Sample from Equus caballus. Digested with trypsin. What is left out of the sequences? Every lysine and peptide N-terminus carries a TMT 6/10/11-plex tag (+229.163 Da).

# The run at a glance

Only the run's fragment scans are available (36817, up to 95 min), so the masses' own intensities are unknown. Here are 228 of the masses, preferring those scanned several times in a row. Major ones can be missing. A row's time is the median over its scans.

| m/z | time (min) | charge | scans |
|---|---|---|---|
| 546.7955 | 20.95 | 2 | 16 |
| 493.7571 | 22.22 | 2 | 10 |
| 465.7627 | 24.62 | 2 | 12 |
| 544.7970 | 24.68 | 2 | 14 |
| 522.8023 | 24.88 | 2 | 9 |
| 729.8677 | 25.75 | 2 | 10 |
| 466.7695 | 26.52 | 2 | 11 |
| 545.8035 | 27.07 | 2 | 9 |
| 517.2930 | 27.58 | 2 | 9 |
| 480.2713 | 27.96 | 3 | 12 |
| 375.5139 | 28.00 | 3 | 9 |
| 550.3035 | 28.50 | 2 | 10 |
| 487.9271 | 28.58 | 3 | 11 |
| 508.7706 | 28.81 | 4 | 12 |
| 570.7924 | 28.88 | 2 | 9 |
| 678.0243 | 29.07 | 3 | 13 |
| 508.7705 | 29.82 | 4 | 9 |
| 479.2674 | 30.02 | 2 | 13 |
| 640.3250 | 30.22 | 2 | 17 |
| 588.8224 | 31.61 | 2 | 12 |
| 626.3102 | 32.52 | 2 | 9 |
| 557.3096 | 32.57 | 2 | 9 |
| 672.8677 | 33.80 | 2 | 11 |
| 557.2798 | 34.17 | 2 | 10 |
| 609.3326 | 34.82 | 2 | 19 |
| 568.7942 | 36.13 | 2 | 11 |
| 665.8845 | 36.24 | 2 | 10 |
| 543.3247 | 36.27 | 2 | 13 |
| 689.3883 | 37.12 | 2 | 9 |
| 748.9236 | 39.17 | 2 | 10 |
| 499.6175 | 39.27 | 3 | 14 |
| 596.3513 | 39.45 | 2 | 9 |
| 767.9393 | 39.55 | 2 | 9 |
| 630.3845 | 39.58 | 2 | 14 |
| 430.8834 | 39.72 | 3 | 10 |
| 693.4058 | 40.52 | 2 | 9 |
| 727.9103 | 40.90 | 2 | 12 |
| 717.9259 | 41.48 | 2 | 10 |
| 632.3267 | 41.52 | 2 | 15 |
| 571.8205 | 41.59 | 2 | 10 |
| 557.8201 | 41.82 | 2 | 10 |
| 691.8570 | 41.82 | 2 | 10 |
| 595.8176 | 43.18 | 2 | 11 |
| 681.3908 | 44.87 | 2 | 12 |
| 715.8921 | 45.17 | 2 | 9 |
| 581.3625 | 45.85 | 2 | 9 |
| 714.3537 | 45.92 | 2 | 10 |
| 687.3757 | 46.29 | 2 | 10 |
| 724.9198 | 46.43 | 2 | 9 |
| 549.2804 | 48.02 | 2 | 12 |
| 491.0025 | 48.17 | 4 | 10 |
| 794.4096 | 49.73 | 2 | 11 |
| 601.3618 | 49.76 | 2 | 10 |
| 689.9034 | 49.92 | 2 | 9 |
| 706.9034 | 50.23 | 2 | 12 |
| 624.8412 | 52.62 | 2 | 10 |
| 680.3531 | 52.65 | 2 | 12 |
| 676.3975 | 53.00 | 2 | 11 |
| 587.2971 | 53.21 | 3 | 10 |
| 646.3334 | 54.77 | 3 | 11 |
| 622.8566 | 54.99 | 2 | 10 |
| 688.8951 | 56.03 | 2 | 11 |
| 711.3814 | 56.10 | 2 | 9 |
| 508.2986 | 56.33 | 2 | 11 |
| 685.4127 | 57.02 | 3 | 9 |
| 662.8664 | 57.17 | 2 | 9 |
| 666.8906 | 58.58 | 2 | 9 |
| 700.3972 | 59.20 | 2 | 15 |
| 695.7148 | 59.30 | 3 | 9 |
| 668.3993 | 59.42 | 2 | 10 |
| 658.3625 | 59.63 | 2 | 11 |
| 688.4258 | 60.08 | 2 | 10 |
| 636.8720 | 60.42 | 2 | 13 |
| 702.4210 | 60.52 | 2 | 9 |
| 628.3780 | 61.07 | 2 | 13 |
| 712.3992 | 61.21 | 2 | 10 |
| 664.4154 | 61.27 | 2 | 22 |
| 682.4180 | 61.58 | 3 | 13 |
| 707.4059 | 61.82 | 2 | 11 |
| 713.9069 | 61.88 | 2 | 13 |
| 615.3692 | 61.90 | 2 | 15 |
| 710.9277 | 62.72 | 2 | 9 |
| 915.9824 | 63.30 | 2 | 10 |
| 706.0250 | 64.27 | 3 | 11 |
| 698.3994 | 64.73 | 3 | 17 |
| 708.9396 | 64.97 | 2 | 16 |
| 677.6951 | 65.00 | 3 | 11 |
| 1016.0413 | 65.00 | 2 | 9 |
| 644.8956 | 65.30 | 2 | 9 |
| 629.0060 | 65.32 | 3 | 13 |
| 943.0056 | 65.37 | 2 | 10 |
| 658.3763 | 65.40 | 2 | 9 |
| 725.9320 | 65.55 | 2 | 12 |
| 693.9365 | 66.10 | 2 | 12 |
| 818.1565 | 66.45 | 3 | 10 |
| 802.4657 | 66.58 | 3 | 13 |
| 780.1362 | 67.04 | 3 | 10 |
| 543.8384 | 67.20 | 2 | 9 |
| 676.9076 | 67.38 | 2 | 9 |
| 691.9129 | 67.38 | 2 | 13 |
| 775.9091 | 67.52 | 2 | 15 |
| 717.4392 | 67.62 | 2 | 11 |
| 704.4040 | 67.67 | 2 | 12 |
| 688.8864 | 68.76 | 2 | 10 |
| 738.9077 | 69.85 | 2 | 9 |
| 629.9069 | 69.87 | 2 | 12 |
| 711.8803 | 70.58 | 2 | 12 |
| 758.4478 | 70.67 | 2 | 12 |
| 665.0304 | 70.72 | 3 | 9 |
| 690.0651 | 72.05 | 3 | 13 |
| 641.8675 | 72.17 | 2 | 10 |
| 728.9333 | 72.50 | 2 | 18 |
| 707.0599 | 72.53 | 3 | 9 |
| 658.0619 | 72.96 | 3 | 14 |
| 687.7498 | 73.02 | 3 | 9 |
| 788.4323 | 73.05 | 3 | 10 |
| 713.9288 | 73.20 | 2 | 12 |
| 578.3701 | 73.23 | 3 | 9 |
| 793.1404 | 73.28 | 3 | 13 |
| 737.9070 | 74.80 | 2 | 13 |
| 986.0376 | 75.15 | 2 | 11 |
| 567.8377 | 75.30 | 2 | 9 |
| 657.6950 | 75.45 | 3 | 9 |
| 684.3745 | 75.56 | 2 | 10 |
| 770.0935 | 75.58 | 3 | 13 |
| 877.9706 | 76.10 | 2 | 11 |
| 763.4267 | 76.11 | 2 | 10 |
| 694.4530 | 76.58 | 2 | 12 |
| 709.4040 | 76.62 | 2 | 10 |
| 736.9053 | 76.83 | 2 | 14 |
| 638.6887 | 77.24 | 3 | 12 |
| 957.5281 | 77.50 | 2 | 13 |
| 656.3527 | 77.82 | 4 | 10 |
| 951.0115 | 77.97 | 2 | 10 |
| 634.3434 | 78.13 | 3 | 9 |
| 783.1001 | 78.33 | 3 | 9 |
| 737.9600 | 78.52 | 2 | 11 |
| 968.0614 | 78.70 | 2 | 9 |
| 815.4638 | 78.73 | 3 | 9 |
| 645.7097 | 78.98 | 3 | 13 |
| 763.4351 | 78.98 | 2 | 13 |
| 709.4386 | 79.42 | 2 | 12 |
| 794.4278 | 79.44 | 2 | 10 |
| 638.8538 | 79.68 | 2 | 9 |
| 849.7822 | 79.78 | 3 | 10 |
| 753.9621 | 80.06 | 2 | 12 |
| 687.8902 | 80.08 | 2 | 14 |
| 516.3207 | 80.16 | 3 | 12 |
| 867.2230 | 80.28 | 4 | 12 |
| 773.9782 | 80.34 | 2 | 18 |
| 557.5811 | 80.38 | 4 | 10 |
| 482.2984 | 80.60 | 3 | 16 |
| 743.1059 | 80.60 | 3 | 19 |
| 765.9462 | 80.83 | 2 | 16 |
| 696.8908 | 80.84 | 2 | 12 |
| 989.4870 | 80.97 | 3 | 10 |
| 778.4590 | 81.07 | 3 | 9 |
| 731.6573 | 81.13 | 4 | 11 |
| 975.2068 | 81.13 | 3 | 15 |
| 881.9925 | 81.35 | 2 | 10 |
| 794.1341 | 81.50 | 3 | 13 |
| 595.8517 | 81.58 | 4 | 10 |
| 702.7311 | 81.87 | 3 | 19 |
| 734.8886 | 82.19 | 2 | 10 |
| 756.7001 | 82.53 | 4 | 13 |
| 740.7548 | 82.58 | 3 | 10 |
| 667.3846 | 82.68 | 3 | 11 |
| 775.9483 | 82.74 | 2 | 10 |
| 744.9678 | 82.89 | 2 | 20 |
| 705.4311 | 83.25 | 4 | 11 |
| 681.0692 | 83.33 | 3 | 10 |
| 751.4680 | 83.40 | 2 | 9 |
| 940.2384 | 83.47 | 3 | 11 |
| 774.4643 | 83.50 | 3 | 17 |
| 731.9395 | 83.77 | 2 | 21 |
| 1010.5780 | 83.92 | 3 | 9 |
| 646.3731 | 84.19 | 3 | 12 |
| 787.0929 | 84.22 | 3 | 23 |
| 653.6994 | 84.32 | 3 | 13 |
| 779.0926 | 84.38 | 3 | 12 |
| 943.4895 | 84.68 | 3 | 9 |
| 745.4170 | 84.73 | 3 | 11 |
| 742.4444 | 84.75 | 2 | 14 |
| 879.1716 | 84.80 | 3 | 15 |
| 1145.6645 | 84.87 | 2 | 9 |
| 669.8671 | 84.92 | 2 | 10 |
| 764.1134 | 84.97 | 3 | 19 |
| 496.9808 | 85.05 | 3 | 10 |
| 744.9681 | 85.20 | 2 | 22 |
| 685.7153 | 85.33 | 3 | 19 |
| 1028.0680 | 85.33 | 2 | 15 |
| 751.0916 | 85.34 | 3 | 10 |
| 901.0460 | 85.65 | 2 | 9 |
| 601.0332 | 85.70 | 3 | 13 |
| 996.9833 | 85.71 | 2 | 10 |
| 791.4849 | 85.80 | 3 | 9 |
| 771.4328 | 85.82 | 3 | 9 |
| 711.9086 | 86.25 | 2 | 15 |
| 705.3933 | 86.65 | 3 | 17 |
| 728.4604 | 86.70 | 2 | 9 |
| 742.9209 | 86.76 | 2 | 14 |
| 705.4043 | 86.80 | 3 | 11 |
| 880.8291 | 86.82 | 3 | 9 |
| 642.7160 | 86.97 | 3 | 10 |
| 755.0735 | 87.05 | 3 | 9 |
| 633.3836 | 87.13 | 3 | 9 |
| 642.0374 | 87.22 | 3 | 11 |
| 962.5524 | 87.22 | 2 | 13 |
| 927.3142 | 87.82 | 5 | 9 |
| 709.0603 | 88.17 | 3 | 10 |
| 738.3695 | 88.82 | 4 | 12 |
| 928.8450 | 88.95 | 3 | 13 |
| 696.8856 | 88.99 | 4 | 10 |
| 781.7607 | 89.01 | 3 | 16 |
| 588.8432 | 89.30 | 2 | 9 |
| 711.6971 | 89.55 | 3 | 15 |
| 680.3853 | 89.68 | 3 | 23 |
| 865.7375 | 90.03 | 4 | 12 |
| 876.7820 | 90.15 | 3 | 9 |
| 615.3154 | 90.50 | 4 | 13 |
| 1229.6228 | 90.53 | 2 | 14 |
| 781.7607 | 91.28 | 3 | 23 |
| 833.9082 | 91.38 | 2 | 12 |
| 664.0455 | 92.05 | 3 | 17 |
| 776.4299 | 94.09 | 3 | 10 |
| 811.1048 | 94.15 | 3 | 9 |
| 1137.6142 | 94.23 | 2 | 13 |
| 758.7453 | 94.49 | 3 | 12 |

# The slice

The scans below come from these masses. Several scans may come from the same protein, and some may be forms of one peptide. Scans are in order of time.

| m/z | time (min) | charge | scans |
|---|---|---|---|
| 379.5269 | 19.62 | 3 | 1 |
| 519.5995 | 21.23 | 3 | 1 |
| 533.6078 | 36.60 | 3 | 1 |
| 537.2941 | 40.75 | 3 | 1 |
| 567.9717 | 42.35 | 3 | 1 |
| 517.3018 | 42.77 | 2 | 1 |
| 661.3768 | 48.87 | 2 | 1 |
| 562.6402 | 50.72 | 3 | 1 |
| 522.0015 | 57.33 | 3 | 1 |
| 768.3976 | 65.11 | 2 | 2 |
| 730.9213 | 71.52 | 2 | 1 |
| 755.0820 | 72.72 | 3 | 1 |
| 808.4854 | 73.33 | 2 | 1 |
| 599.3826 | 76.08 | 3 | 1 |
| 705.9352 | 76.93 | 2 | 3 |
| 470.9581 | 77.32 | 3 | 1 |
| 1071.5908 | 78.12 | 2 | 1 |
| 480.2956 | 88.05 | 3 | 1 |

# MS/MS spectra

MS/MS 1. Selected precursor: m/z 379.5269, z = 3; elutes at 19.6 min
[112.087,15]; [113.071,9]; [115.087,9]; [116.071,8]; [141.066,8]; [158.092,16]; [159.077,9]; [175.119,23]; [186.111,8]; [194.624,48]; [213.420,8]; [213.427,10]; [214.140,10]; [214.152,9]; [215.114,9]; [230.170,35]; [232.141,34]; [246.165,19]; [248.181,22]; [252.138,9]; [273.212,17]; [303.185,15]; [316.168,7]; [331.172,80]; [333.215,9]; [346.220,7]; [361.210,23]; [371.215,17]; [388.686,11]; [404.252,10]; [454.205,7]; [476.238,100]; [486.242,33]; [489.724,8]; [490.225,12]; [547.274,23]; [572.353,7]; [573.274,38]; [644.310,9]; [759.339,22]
Matches:
1. MDASDRGR (confidence 99%)
Assigned peaks: 476.238 (b2+), 331.172 (y6++), 194.624 (y3++), 573.274 (y5-NH3+), 230.170 (cleaved tag), 232.141 (y2+), 486.242 (y4-NH3+), 175.119 (y1+), 361.210 (b1+), 547.274 (b3+), 759.339 (y7-NH3+), 371.215 (y3-NH3+), 158.092 (y1-NH3+), 112.087 (immonium R-NH3), 388.686 (y7++), 159.077 (internal AS), 215.114 (y2-NH3+), 333.215 (a1+), 644.310 (y6-NH3+), 252.138 (y4++), 186.111 (y3-NH3++), 141.066 (internal AS-H2O)

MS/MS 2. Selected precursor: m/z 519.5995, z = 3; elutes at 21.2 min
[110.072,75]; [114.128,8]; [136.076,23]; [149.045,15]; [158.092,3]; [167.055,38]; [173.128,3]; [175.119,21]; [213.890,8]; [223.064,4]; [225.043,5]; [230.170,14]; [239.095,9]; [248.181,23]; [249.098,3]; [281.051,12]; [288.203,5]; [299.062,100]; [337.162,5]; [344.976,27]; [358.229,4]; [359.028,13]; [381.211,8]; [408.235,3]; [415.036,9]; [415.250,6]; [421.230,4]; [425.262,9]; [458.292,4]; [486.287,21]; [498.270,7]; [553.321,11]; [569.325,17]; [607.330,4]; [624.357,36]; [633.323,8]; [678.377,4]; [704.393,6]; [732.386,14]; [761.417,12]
Matches:
1. QGAM(+15.99)YHAQHLR (confidence 99%)
Assigned peaks: 110.072 (immonium H), 624.357 (y5+), 136.076 (immonium Y), 486.287 (b3+), 175.119 (y1+), 569.325 (b4-CH4SO+), 732.386 (b5-CH4SO+), 230.170 (cleaved tag), 761.417 (y6+), 553.321 (y4+), 425.262 (y3+), 633.323 (b4+), 381.211 (y6++), 498.270 (precursor-CH4SO+++), 415.250 (b2+), 288.203 (y2+), 337.162 (internal HAQ), 358.229 (b1+), 607.330 (y5-NH3+), 458.292 (a3+), 158.092 (y1-NH3+), 408.235 (y3-NH3+)

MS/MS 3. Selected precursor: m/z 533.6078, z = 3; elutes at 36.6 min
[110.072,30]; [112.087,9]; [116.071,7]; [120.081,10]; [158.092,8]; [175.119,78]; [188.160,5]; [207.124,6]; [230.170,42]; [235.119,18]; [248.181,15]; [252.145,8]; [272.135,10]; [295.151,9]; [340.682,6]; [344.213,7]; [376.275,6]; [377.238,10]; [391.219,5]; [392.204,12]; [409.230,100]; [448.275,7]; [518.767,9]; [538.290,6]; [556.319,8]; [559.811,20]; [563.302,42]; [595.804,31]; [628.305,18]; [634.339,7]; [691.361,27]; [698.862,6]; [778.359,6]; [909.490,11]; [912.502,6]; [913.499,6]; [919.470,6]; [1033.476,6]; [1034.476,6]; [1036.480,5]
Matches:
1. FADAGLDRDPHR (confidence 99%)
Assigned peaks: 409.230 (y3+), 175.119 (y1+), 563.302 (b3+), 230.170 (cleaved tag), 595.804 (b9++), 110.072 (immonium H), 691.361 (b5+), 235.119 (internal PH), 392.204 (y3-NH3+), 272.135 (internal DR), 120.081 (immonium F), 377.238 (b1+), 518.767 (y9++), 112.087 (immonium R-NH3), 295.151 (y2-NH3+), 158.092 (y1-NH3+), 634.339 (b4+), 448.275 (b2+), 538.290 (b8++), 340.682 (y5++), 919.470 (b7+), 778.359 (y6-NH3+), 207.124 (internal PH-CO), 391.219 (y3-H2O+)

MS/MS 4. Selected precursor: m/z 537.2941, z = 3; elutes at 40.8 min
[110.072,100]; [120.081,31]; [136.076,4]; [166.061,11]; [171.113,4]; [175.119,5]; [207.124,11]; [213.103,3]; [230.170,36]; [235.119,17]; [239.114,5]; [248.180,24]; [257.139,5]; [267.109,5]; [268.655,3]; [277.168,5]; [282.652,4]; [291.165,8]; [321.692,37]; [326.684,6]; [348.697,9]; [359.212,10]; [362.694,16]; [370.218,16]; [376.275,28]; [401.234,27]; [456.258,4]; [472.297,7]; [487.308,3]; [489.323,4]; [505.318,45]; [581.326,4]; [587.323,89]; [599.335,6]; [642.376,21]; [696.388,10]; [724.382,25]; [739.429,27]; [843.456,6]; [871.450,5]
Matches:
1. ELDHFPHEK (confidence 99%)
Assigned peaks: 110.072 (immonium H), 587.323 (b3+), 505.318 (y2+), 321.692 (y3++), 230.170 (cleaved tag), 120.081 (immonium F), 376.275 (y1+), 739.429 (y4+), 724.382 (b4+), 642.376 (y3+), 235.119 (internal PH), 370.218 (y4++), 362.694 (b4++), 207.124 (internal PH-CO), 696.388 (a4+), 359.212 (b1+), 472.297 (b2+), 843.456 (a5+), 871.450 (b5+), 239.114 (internal HE-CO), 267.109 (internal HE), 487.308 (y2-H2O+)

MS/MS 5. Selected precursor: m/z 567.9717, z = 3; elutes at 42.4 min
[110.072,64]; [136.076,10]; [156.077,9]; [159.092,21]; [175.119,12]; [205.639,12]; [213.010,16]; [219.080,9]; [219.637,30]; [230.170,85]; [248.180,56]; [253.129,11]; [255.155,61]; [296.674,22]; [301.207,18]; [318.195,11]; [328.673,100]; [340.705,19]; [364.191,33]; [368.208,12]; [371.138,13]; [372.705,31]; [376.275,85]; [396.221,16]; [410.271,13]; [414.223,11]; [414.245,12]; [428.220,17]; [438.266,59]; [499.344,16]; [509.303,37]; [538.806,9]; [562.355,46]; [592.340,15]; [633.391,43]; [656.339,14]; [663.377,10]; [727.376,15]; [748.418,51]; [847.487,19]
Matches:
1. AHAM(+15.99)AQVDAWK (confidence 99%)
Assigned peaks: 328.673 (b4++), 230.170 (cleaved tag), 376.275 (y1+), 110.072 (immonium H), 255.155 (b3++), 438.266 (b2+), 748.418 (y4+), 562.355 (y2+), 633.391 (y3+), 509.303 (b3+), 364.191 (b5++), 219.637 (b2++), 159.092 (immonium W), 847.487 (y5+), 301.207 (b1+), 428.220 (b6++), 592.340 (b4-CH4SO+), 727.376 (b5+), 656.339 (b4+), 410.271 (a2+), 663.377 (b5-CH4SO+), 219.080 (internal AM(+15.99))

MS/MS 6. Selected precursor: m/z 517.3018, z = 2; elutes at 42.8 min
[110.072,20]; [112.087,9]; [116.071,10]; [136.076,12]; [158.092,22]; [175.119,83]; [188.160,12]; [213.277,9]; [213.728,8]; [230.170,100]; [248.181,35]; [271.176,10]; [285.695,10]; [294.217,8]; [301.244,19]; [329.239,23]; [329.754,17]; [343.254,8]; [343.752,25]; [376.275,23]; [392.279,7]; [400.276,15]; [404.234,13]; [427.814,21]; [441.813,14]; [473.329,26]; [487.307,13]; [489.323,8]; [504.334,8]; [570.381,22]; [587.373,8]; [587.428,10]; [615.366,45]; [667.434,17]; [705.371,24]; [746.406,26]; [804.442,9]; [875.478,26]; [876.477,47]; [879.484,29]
Matches:
1. VASQMLR (confidence 99%)
Assigned peaks: 230.170 (cleaved tag), 175.119 (y1+), 615.366 (b4+), 746.406 (b5+), 705.371 (y6+), 329.239 (b1+), 158.092 (y1-NH3+), 301.244 (a1+), 400.276 (b2+), 487.307 (b3+), 271.176 (y2-NH3+), 112.087 (immonium R-NH3), 587.373 (a4+)

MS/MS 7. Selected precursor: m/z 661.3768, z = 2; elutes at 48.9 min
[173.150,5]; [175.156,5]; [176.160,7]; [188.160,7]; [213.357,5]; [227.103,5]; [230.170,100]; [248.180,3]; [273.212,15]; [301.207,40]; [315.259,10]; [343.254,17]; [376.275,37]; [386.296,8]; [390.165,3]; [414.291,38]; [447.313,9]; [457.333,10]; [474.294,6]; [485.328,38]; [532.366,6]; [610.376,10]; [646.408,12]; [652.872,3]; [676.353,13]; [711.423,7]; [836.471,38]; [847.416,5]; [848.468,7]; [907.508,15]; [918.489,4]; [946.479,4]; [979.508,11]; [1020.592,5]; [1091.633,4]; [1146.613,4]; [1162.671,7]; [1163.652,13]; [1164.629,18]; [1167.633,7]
Matches:
1. LMSDNGVK (confidence 99%)
Assigned peaks: 230.170 (cleaved tag), 376.275 (y1+), 343.254 (b1+), 676.353 (b4+), 646.408 (y4+), 979.508 (y7+), 315.259 (a1+), 457.333 (y2-H2O+), 848.468 (y6+), 474.294 (b2+), 532.366 (y3+), 847.416 (b6+), 946.479 (b7+), 918.489 (a7+), 652.872 (precursor-NH3++)
Likely also present: ALAPEYAK, charge 2, m/z 660.90; its peaks: 414.291 (b2+), 447.313 (y2+), 485.328 (b3+), 610.376 (y3+), 711.423 (b5+), 836.471 (y5+), 907.508 (y6+), 1020.592 (y7+)

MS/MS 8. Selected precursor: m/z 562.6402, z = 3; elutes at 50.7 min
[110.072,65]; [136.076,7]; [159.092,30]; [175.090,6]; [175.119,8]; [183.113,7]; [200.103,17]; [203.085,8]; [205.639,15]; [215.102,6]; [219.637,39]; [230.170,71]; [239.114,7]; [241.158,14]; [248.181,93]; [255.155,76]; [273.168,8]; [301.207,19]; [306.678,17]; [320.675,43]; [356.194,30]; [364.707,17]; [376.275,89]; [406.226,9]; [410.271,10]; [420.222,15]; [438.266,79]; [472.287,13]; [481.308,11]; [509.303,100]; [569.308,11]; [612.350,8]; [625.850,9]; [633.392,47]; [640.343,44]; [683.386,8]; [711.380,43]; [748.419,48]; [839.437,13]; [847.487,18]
Compared with scan 5, this peptide measures about 15.99 Da lighter. Recurring here: that scan's b2+, b2++, b3+, b3++, y1+, y3+, y4+ and y5+. Shifted by that mass, divided by the ion's charge: scan 5's b4+ to 640.343, b4++ to 320.675, b5+ to 711.380, b5++ to 356.194, b6++ to 420.222.
Matches:
1. AHAMAQVDAWK (confidence 99%)
Assigned peaks: 509.303 (b3+), 376.275 (y1+), 438.266 (b2+), 255.155 (b3++), 230.170 (cleaved tag), 110.072 (immonium H), 748.419 (y4+), 633.392 (y3+), 640.343 (b4+), 320.675 (b4++), 711.380 (b5+), 219.637 (b2++), 356.194 (b5++), 159.092 (immonium W), 301.207 (b1+), 847.487 (y5+), 200.103 (internal AQ), 420.222 (b6++), 839.437 (b6+), 481.308 (a3+), 410.271 (a2+), 273.168 (y2-NH3++), 203.085 (internal AM), 612.350 (a4+), 683.386 (a5+), 215.102 (internal VD), 175.090 (internal AM-CO)

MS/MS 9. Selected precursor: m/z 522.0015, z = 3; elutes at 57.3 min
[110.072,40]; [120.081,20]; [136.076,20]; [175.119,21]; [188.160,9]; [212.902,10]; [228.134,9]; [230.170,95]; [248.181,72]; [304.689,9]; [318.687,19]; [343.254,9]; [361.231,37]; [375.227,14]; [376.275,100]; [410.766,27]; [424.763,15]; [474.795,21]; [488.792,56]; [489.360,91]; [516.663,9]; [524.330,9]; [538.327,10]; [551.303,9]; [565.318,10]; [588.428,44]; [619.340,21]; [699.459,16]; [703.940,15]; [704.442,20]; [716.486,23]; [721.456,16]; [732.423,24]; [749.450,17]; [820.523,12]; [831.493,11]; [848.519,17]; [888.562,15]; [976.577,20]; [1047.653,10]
Matches:
1. RYSLVQVIK (confidence 99%)
Assigned peaks: 376.275 (y1+), 230.170 (cleaved tag), 489.360 (y2+), 488.792 (b6++), 588.428 (y3+), 732.423 (b4-NH3+), 716.486 (y4+), 619.340 (b3-NH3+), 136.076 (immonium Y), 976.577 (b6+), 318.687 (b3++), 749.450 (b4+), 848.519 (b5+), 721.456 (a4+), 699.459 (y4-NH3+), 424.763 (b5++), 375.227 (b4++), 820.523 (a5+), 831.493 (b5-NH3+), 538.327 (b7++), 228.134 (internal VQ)

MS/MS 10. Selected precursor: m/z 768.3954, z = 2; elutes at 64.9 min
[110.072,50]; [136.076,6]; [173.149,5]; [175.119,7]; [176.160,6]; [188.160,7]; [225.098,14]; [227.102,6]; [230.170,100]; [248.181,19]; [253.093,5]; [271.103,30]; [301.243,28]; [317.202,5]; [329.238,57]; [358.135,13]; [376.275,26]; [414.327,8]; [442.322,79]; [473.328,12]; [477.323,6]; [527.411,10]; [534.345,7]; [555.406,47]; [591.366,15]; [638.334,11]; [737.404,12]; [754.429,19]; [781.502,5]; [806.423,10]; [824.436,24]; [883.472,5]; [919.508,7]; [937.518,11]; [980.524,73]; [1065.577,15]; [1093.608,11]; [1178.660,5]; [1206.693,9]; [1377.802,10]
Matches:
1. SFSSVSLQLSHD (confidence 99%)
Assigned peaks: 230.170 (cleaved tag), 110.072 (immonium H), 271.103 (y2+), 824.436 (b6+), 1065.577 (b8+), 358.135 (y3+), 737.404 (b5+), 638.334 (b4+), 937.518 (b7+), 806.423 (b6-H2O+), 919.508 (b7-H2O+), 1178.660 (b9+), 253.093 (y2-H2O+), 317.202 (b1+)

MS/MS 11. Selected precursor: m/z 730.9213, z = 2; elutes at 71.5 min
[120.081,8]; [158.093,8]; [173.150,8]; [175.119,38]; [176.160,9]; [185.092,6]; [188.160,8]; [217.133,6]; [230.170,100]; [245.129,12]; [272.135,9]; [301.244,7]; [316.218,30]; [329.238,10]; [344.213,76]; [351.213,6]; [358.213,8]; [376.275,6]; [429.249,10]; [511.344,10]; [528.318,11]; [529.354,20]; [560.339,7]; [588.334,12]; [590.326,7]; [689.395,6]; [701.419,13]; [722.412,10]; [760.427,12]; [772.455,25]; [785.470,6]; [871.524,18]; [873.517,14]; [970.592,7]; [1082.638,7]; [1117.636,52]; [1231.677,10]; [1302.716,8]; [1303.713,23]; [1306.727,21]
Matches:
1. NPFLAVVTTNR (confidence 99%)
Assigned peaks: 230.170 (cleaved tag), 344.213 (b1+), 1117.636 (y10+), 175.119 (y1+), 316.218 (a1+), 772.455 (b5+), 871.524 (b6+), 873.517 (y8+), 701.419 (b4+), 588.334 (b3+), 760.427 (y7+), 245.129 (internal PF), 528.318 (internal PFLAV), 722.412 (precursor-NH3++), 429.249 (internal PFLA), 272.135 (y2-NH3+), 120.081 (immonium F), 158.093 (y1-NH3+), 358.213 (internal PFL), 560.339 (a3+), 590.326 (y5+), 970.592 (b7+), 689.395 (y6+), 217.133 (internal PF-CO)

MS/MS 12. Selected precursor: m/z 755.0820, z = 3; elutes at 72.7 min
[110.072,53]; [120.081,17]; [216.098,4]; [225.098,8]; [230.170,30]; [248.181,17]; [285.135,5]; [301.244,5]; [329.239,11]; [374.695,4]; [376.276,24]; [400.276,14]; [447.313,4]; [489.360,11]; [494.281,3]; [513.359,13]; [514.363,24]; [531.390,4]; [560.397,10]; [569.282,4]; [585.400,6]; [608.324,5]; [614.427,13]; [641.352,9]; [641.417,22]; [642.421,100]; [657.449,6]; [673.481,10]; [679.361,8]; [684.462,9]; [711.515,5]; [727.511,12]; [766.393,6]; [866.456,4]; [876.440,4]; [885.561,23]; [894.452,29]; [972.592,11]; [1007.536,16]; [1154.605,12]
Matches:
1. GFSSASQIFHSPDLAIK (confidence 99%)
Assigned peaks: 110.072 (immonium H), 230.170 (cleaved tag), 894.452 (b7+), 376.276 (y1+), 885.561 (y6+), 120.081 (immonium F), 1007.536 (b8+), 1154.605 (b9+), 489.360 (y2+), 972.592 (y7+), 673.481 (y4+), 560.397 (y3+), 679.361 (b5+), 225.098 (internal HS), 766.393 (b6+), 285.135 (internal FH), 608.324 (b4+), 866.456 (a7+), 876.440 (b7-H2O+), 216.098 (internal SQ)

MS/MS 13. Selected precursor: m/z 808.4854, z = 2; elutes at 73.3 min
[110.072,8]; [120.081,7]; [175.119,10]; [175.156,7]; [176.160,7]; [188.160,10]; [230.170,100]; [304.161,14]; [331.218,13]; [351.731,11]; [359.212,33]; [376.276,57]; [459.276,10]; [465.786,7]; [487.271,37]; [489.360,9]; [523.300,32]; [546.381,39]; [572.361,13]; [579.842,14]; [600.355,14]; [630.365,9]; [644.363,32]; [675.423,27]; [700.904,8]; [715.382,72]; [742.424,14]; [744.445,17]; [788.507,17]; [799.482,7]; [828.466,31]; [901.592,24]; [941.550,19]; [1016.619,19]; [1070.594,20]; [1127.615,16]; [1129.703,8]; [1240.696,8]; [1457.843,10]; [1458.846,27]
Matches:
1. EQIDIIEGIK (confidence 99%)
Assigned peaks: 230.170 (cleaved tag), 715.382 (b4+), 376.276 (y1+), 546.381 (y3+), 487.271 (b2+), 359.212 (b1+), 828.466 (b5+), 675.423 (y4+), 901.592 (y6+), 1070.594 (b7+), 1016.619 (y7+), 941.550 (b6+), 788.507 (y5+), 1127.615 (b8+), 600.355 (b3+), 331.218 (a1+), 572.361 (a3+), 459.276 (a2+), 489.360 (y2+), 1129.703 (y8+), 1240.696 (b9+), 799.482 (precursor-H2O++)

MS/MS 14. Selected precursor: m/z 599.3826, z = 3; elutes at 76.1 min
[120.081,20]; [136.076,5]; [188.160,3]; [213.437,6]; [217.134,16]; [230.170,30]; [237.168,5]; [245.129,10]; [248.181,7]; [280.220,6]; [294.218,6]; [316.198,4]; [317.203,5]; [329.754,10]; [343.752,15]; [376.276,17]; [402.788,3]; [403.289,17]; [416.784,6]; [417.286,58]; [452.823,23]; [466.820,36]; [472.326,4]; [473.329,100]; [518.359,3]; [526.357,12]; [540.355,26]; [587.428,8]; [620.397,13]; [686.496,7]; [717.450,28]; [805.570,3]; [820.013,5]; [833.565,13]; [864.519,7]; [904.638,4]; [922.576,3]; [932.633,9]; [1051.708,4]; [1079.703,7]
Matches:
1. KVFVFPFPK (confidence 99%)
Assigned peaks: 473.329 (y2+), 417.286 (b3++), 466.820 (b4++), 230.170 (cleaved tag), 717.450 (y4+), 540.355 (b5++), 120.081 (immonium F), 376.276 (y1+), 217.134 (internal FP-CO), 343.752 (b2++), 833.565 (b3+), 620.397 (y3+), 245.129 (internal FP), 932.633 (b4+), 587.428 (b1+), 864.519 (y5+), 1079.703 (b5+), 686.496 (b2+), 294.218 (b1++), 237.168 (y2++), 904.638 (a4+), 1051.708 (a5+), 805.570 (a3+)

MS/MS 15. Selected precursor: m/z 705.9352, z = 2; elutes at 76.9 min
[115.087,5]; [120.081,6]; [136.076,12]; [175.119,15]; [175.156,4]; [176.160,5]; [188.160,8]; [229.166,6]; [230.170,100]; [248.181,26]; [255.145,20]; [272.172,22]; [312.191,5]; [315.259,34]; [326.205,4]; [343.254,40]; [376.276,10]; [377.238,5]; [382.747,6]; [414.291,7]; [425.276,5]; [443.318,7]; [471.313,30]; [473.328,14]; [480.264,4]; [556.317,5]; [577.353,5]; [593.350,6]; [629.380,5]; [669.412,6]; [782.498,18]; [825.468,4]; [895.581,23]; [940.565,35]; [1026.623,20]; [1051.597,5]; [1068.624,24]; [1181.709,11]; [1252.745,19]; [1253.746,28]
Matches:
1. IQPTLLMIPR (confidence 99%)
Assigned peaks: 230.170 (cleaved tag), 343.254 (b1+), 940.565 (y8+), 315.259 (a1+), 471.313 (b2+), 1068.624 (y9+), 895.581 (b6+), 272.172 (y2+), 1026.623 (b7+), 255.145 (y2-NH3+), 782.498 (b5+), 175.119 (y1+), 443.318 (a2+), 669.412 (b4+), 425.276 (internal PTLL), 556.317 (internal PTLLM), 1051.597 (y9-NH3+), 312.191 (internal PTL), 629.380 (y5+)

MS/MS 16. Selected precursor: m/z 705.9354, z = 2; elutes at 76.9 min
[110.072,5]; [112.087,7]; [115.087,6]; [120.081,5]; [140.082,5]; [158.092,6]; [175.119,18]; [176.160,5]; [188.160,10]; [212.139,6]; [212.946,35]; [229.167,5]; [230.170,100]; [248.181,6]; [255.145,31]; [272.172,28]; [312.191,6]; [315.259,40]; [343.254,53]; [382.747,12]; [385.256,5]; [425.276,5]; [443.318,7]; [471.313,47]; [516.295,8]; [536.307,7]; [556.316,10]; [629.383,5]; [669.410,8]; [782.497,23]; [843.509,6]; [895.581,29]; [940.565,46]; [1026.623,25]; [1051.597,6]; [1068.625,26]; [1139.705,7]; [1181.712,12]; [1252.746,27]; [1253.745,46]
Same precursor as scan 15 and at about the same time. Shared peaks include that scan's b5+, b6+, b7+, y1+, y2+, y5+, y8+ and y9+.
Matches:
1. IQPTLLMIPR (confidence 99%)
Assigned peaks: 230.170 (cleaved tag), 343.254 (b1+), 471.313 (b2+), 940.565 (y8+), 315.259 (a1+), 255.145 (y2-NH3+), 895.581 (b6+), 272.172 (y2+), 1068.625 (y9+), 1026.623 (b7+), 782.497 (b5+), 175.119 (y1+), 556.316 (internal PTLLM), 669.410 (b4+), 516.295 (y4+), 1139.705 (b8+), 112.087 (immonium R-NH3), 443.318 (a2+), 843.509 (y7+), 158.092 (y1-NH3+), 312.191 (internal PTL), 1051.597 (y9-NH3+), 385.256 (y3+), 629.383 (y5+), 425.276 (internal PTLL)

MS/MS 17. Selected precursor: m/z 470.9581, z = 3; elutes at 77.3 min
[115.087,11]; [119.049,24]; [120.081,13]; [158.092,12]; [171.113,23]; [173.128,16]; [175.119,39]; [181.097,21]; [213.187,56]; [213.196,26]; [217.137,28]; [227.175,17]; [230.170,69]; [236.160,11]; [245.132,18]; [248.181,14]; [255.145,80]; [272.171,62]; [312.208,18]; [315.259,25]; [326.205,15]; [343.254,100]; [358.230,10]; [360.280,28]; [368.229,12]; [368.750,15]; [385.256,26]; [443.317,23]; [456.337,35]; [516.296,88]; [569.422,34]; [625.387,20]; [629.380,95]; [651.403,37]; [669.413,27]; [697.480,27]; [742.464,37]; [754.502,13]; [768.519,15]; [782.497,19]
The same neutral mass as scan 15, in a different charge state and at about the same time. Shared peaks include scan 15's b1+, b4+, b5+, y1+, y2+ and y5+.
Matches:
1. IQPTLLMIPR (confidence 99%)
Assigned peaks: 343.254 (b1+), 629.380 (y5+), 516.296 (y4+), 255.145 (y2-NH3+), 230.170 (cleaved tag), 272.171 (y2+), 175.119 (y1+), 651.403 (b4-H2O+), 742.464 (y6+), 217.137 (internal LM-CO), 669.413 (b4+), 385.256 (y3+), 315.259 (a1+), 443.317 (a2+), 782.497 (b5+), 245.132 (internal LM), 227.175 (internal LL), 754.502 (a5+), 368.229 (y3-NH3+), 158.092 (y1-NH3+)

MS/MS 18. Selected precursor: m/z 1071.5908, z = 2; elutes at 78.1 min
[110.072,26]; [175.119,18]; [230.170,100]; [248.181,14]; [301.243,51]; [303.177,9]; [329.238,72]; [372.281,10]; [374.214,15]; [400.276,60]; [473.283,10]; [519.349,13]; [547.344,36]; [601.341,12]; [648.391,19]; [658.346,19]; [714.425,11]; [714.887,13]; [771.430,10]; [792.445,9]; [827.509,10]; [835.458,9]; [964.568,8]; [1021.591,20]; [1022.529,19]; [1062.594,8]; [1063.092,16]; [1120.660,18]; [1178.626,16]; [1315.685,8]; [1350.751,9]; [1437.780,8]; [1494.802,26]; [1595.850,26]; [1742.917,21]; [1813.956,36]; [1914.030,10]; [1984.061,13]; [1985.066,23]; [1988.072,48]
Matches:
1. VAFTGSTEVGHLIQVAAGR (confidence 99%)
Assigned peaks: 230.170 (cleaved tag), 329.238 (b1+), 400.276 (b2+), 301.243 (a1+), 1813.956 (y18+), 547.344 (b3+), 1595.850 (y16+), 1494.802 (y15+), 110.072 (immonium H), 1742.917 (y17+), 1021.591 (y10+), 1022.529 (b8+), 658.346 (b11++), 648.391 (b4+), 1120.660 (y11+), 175.119 (y1+), 1063.092 (precursor-NH3++), 1178.626 (b10+), 374.214 (y4+), 714.887 (b12++), 519.349 (a3+), 601.341 (y6+), 714.425 (y7+), 827.509 (y8+), 771.430 (b13++), 473.283 (y5+), 372.281 (a2+), 835.458 (b14++), 1350.751 (y13+), 792.445 (b6+), 303.177 (y3+), 964.568 (y9+), 1437.780 (y14+), 1315.685 (b11+), 1062.594 (precursor-H2O++)

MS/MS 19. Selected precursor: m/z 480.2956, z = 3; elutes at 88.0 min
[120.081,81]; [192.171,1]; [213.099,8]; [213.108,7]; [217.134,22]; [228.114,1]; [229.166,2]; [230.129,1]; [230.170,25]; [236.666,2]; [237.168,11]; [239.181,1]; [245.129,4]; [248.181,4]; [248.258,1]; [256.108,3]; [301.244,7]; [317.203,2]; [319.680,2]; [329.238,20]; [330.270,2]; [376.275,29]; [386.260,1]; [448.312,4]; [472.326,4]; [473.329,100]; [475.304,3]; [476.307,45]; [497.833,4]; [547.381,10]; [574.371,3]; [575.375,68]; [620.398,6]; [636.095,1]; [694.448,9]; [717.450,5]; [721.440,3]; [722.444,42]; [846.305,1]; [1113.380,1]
Relative to scan 14, this peptide measures about 357.26 Da lighter. Recurring here: scan 14's y1+, y2+, y2++, y3+ and y4+. Shifted by that mass: scan 14's b2+ to 329.238 (b1+ here), b3+ to 476.307 (b2+ here), b4+ to 575.375 (b3+ here), b5+ to 722.444 (b4+ here).
Matches:
1. VFVFPFPK (confidence 99%)
Assigned peaks: 473.329 (y2+), 120.081 (immonium F), 575.375 (b3+), 476.307 (b2+), 722.444 (b4+), 376.275 (y1+), 230.170 (cleaved tag), 217.134 (internal FP-CO), 329.238 (b1+), 237.168 (y2++), 547.381 (a3+), 694.448 (a4+), 301.244 (a1+), 620.398 (y3+), 717.450 (y4+), 245.129 (internal FP), 448.312 (a2+)

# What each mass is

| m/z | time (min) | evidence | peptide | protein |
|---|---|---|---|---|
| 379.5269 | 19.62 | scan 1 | MDASDRGR | ALDH2 |
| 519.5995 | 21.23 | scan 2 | QGAM(+15.99)YHAQHLR | TNS1 |
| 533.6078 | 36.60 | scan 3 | FADAGLDRDPHR | CAV2 |
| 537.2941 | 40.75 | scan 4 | ELDHFPHEK | FECH |
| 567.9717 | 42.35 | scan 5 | AHAM(+15.99)AQVDAWK | BAAT/Acyl-CoA thioester hydrolase C-terminal domain-containing protein (A0A3Q2HLK6) |
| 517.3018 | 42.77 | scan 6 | VASQMLR | PMPCA |
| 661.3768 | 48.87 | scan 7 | LMSDNGVK | SUCLG2 |
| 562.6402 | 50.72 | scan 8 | AHAMAQVDAWK | BAAT/Acyl-CoA thioester hydrolase C-terminal domain-containing protein (A0A3Q2HLK6) |
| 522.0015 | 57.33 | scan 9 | RYSLVQVIK | FETUB |
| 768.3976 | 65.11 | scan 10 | SFSSVSLQLSHD | CAV2 |
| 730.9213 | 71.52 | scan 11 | NPFLAVVTTNR | POR |
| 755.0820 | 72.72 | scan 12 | GFSSASQIFHSPDLAIK | SERPING1 |
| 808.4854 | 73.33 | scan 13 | EQIDIIEGIK | SUCLG2 |
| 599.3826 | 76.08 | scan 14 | KVFVFPFPK | FETUB |
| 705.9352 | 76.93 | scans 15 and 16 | IQPTLLMIPR | SERPING1 |
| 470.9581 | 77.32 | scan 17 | IQPTLLMIPR | SERPING1 |
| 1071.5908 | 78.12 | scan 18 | VAFTGSTEVGHLIQVAAGR | ALDH2 |
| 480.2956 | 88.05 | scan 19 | VFVFPFPK | FETUB |

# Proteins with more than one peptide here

- Scans 1 and 18: 2 peptides of Aldehyde dehydrogenase, mitochondrial (ALDH2, P12762). These scans cover residues 79-86 and 241-259 of its 500 residues.
- Scans 3 and 10: 2 peptides of Caveolin-2 (CAV2, Q2QLB1). These scans cover residues 33-44 and 151-162 of its 162 residues.
- Scans 7 and 13: 2 peptides of Succinate--CoA ligase [GDP-forming] subunit beta, mitochondrial (SUCLG2, A0A9L0SDR7). These scans cover residues 48-55 and 191-200 of its 432 residues.
- Scans 9, 14 and 19: 3 peptides of Fetuin B (FETUB, F6RRV1). These scans cover residues 188-196 and 341-349 of its 371 residues.
- Scans 12, 15, 16 and 17: 2 peptides of Serpin family G member 1 (SERPING1, F7CZW9). These scans cover residues 285-301 and 459-468 of its 568 residues.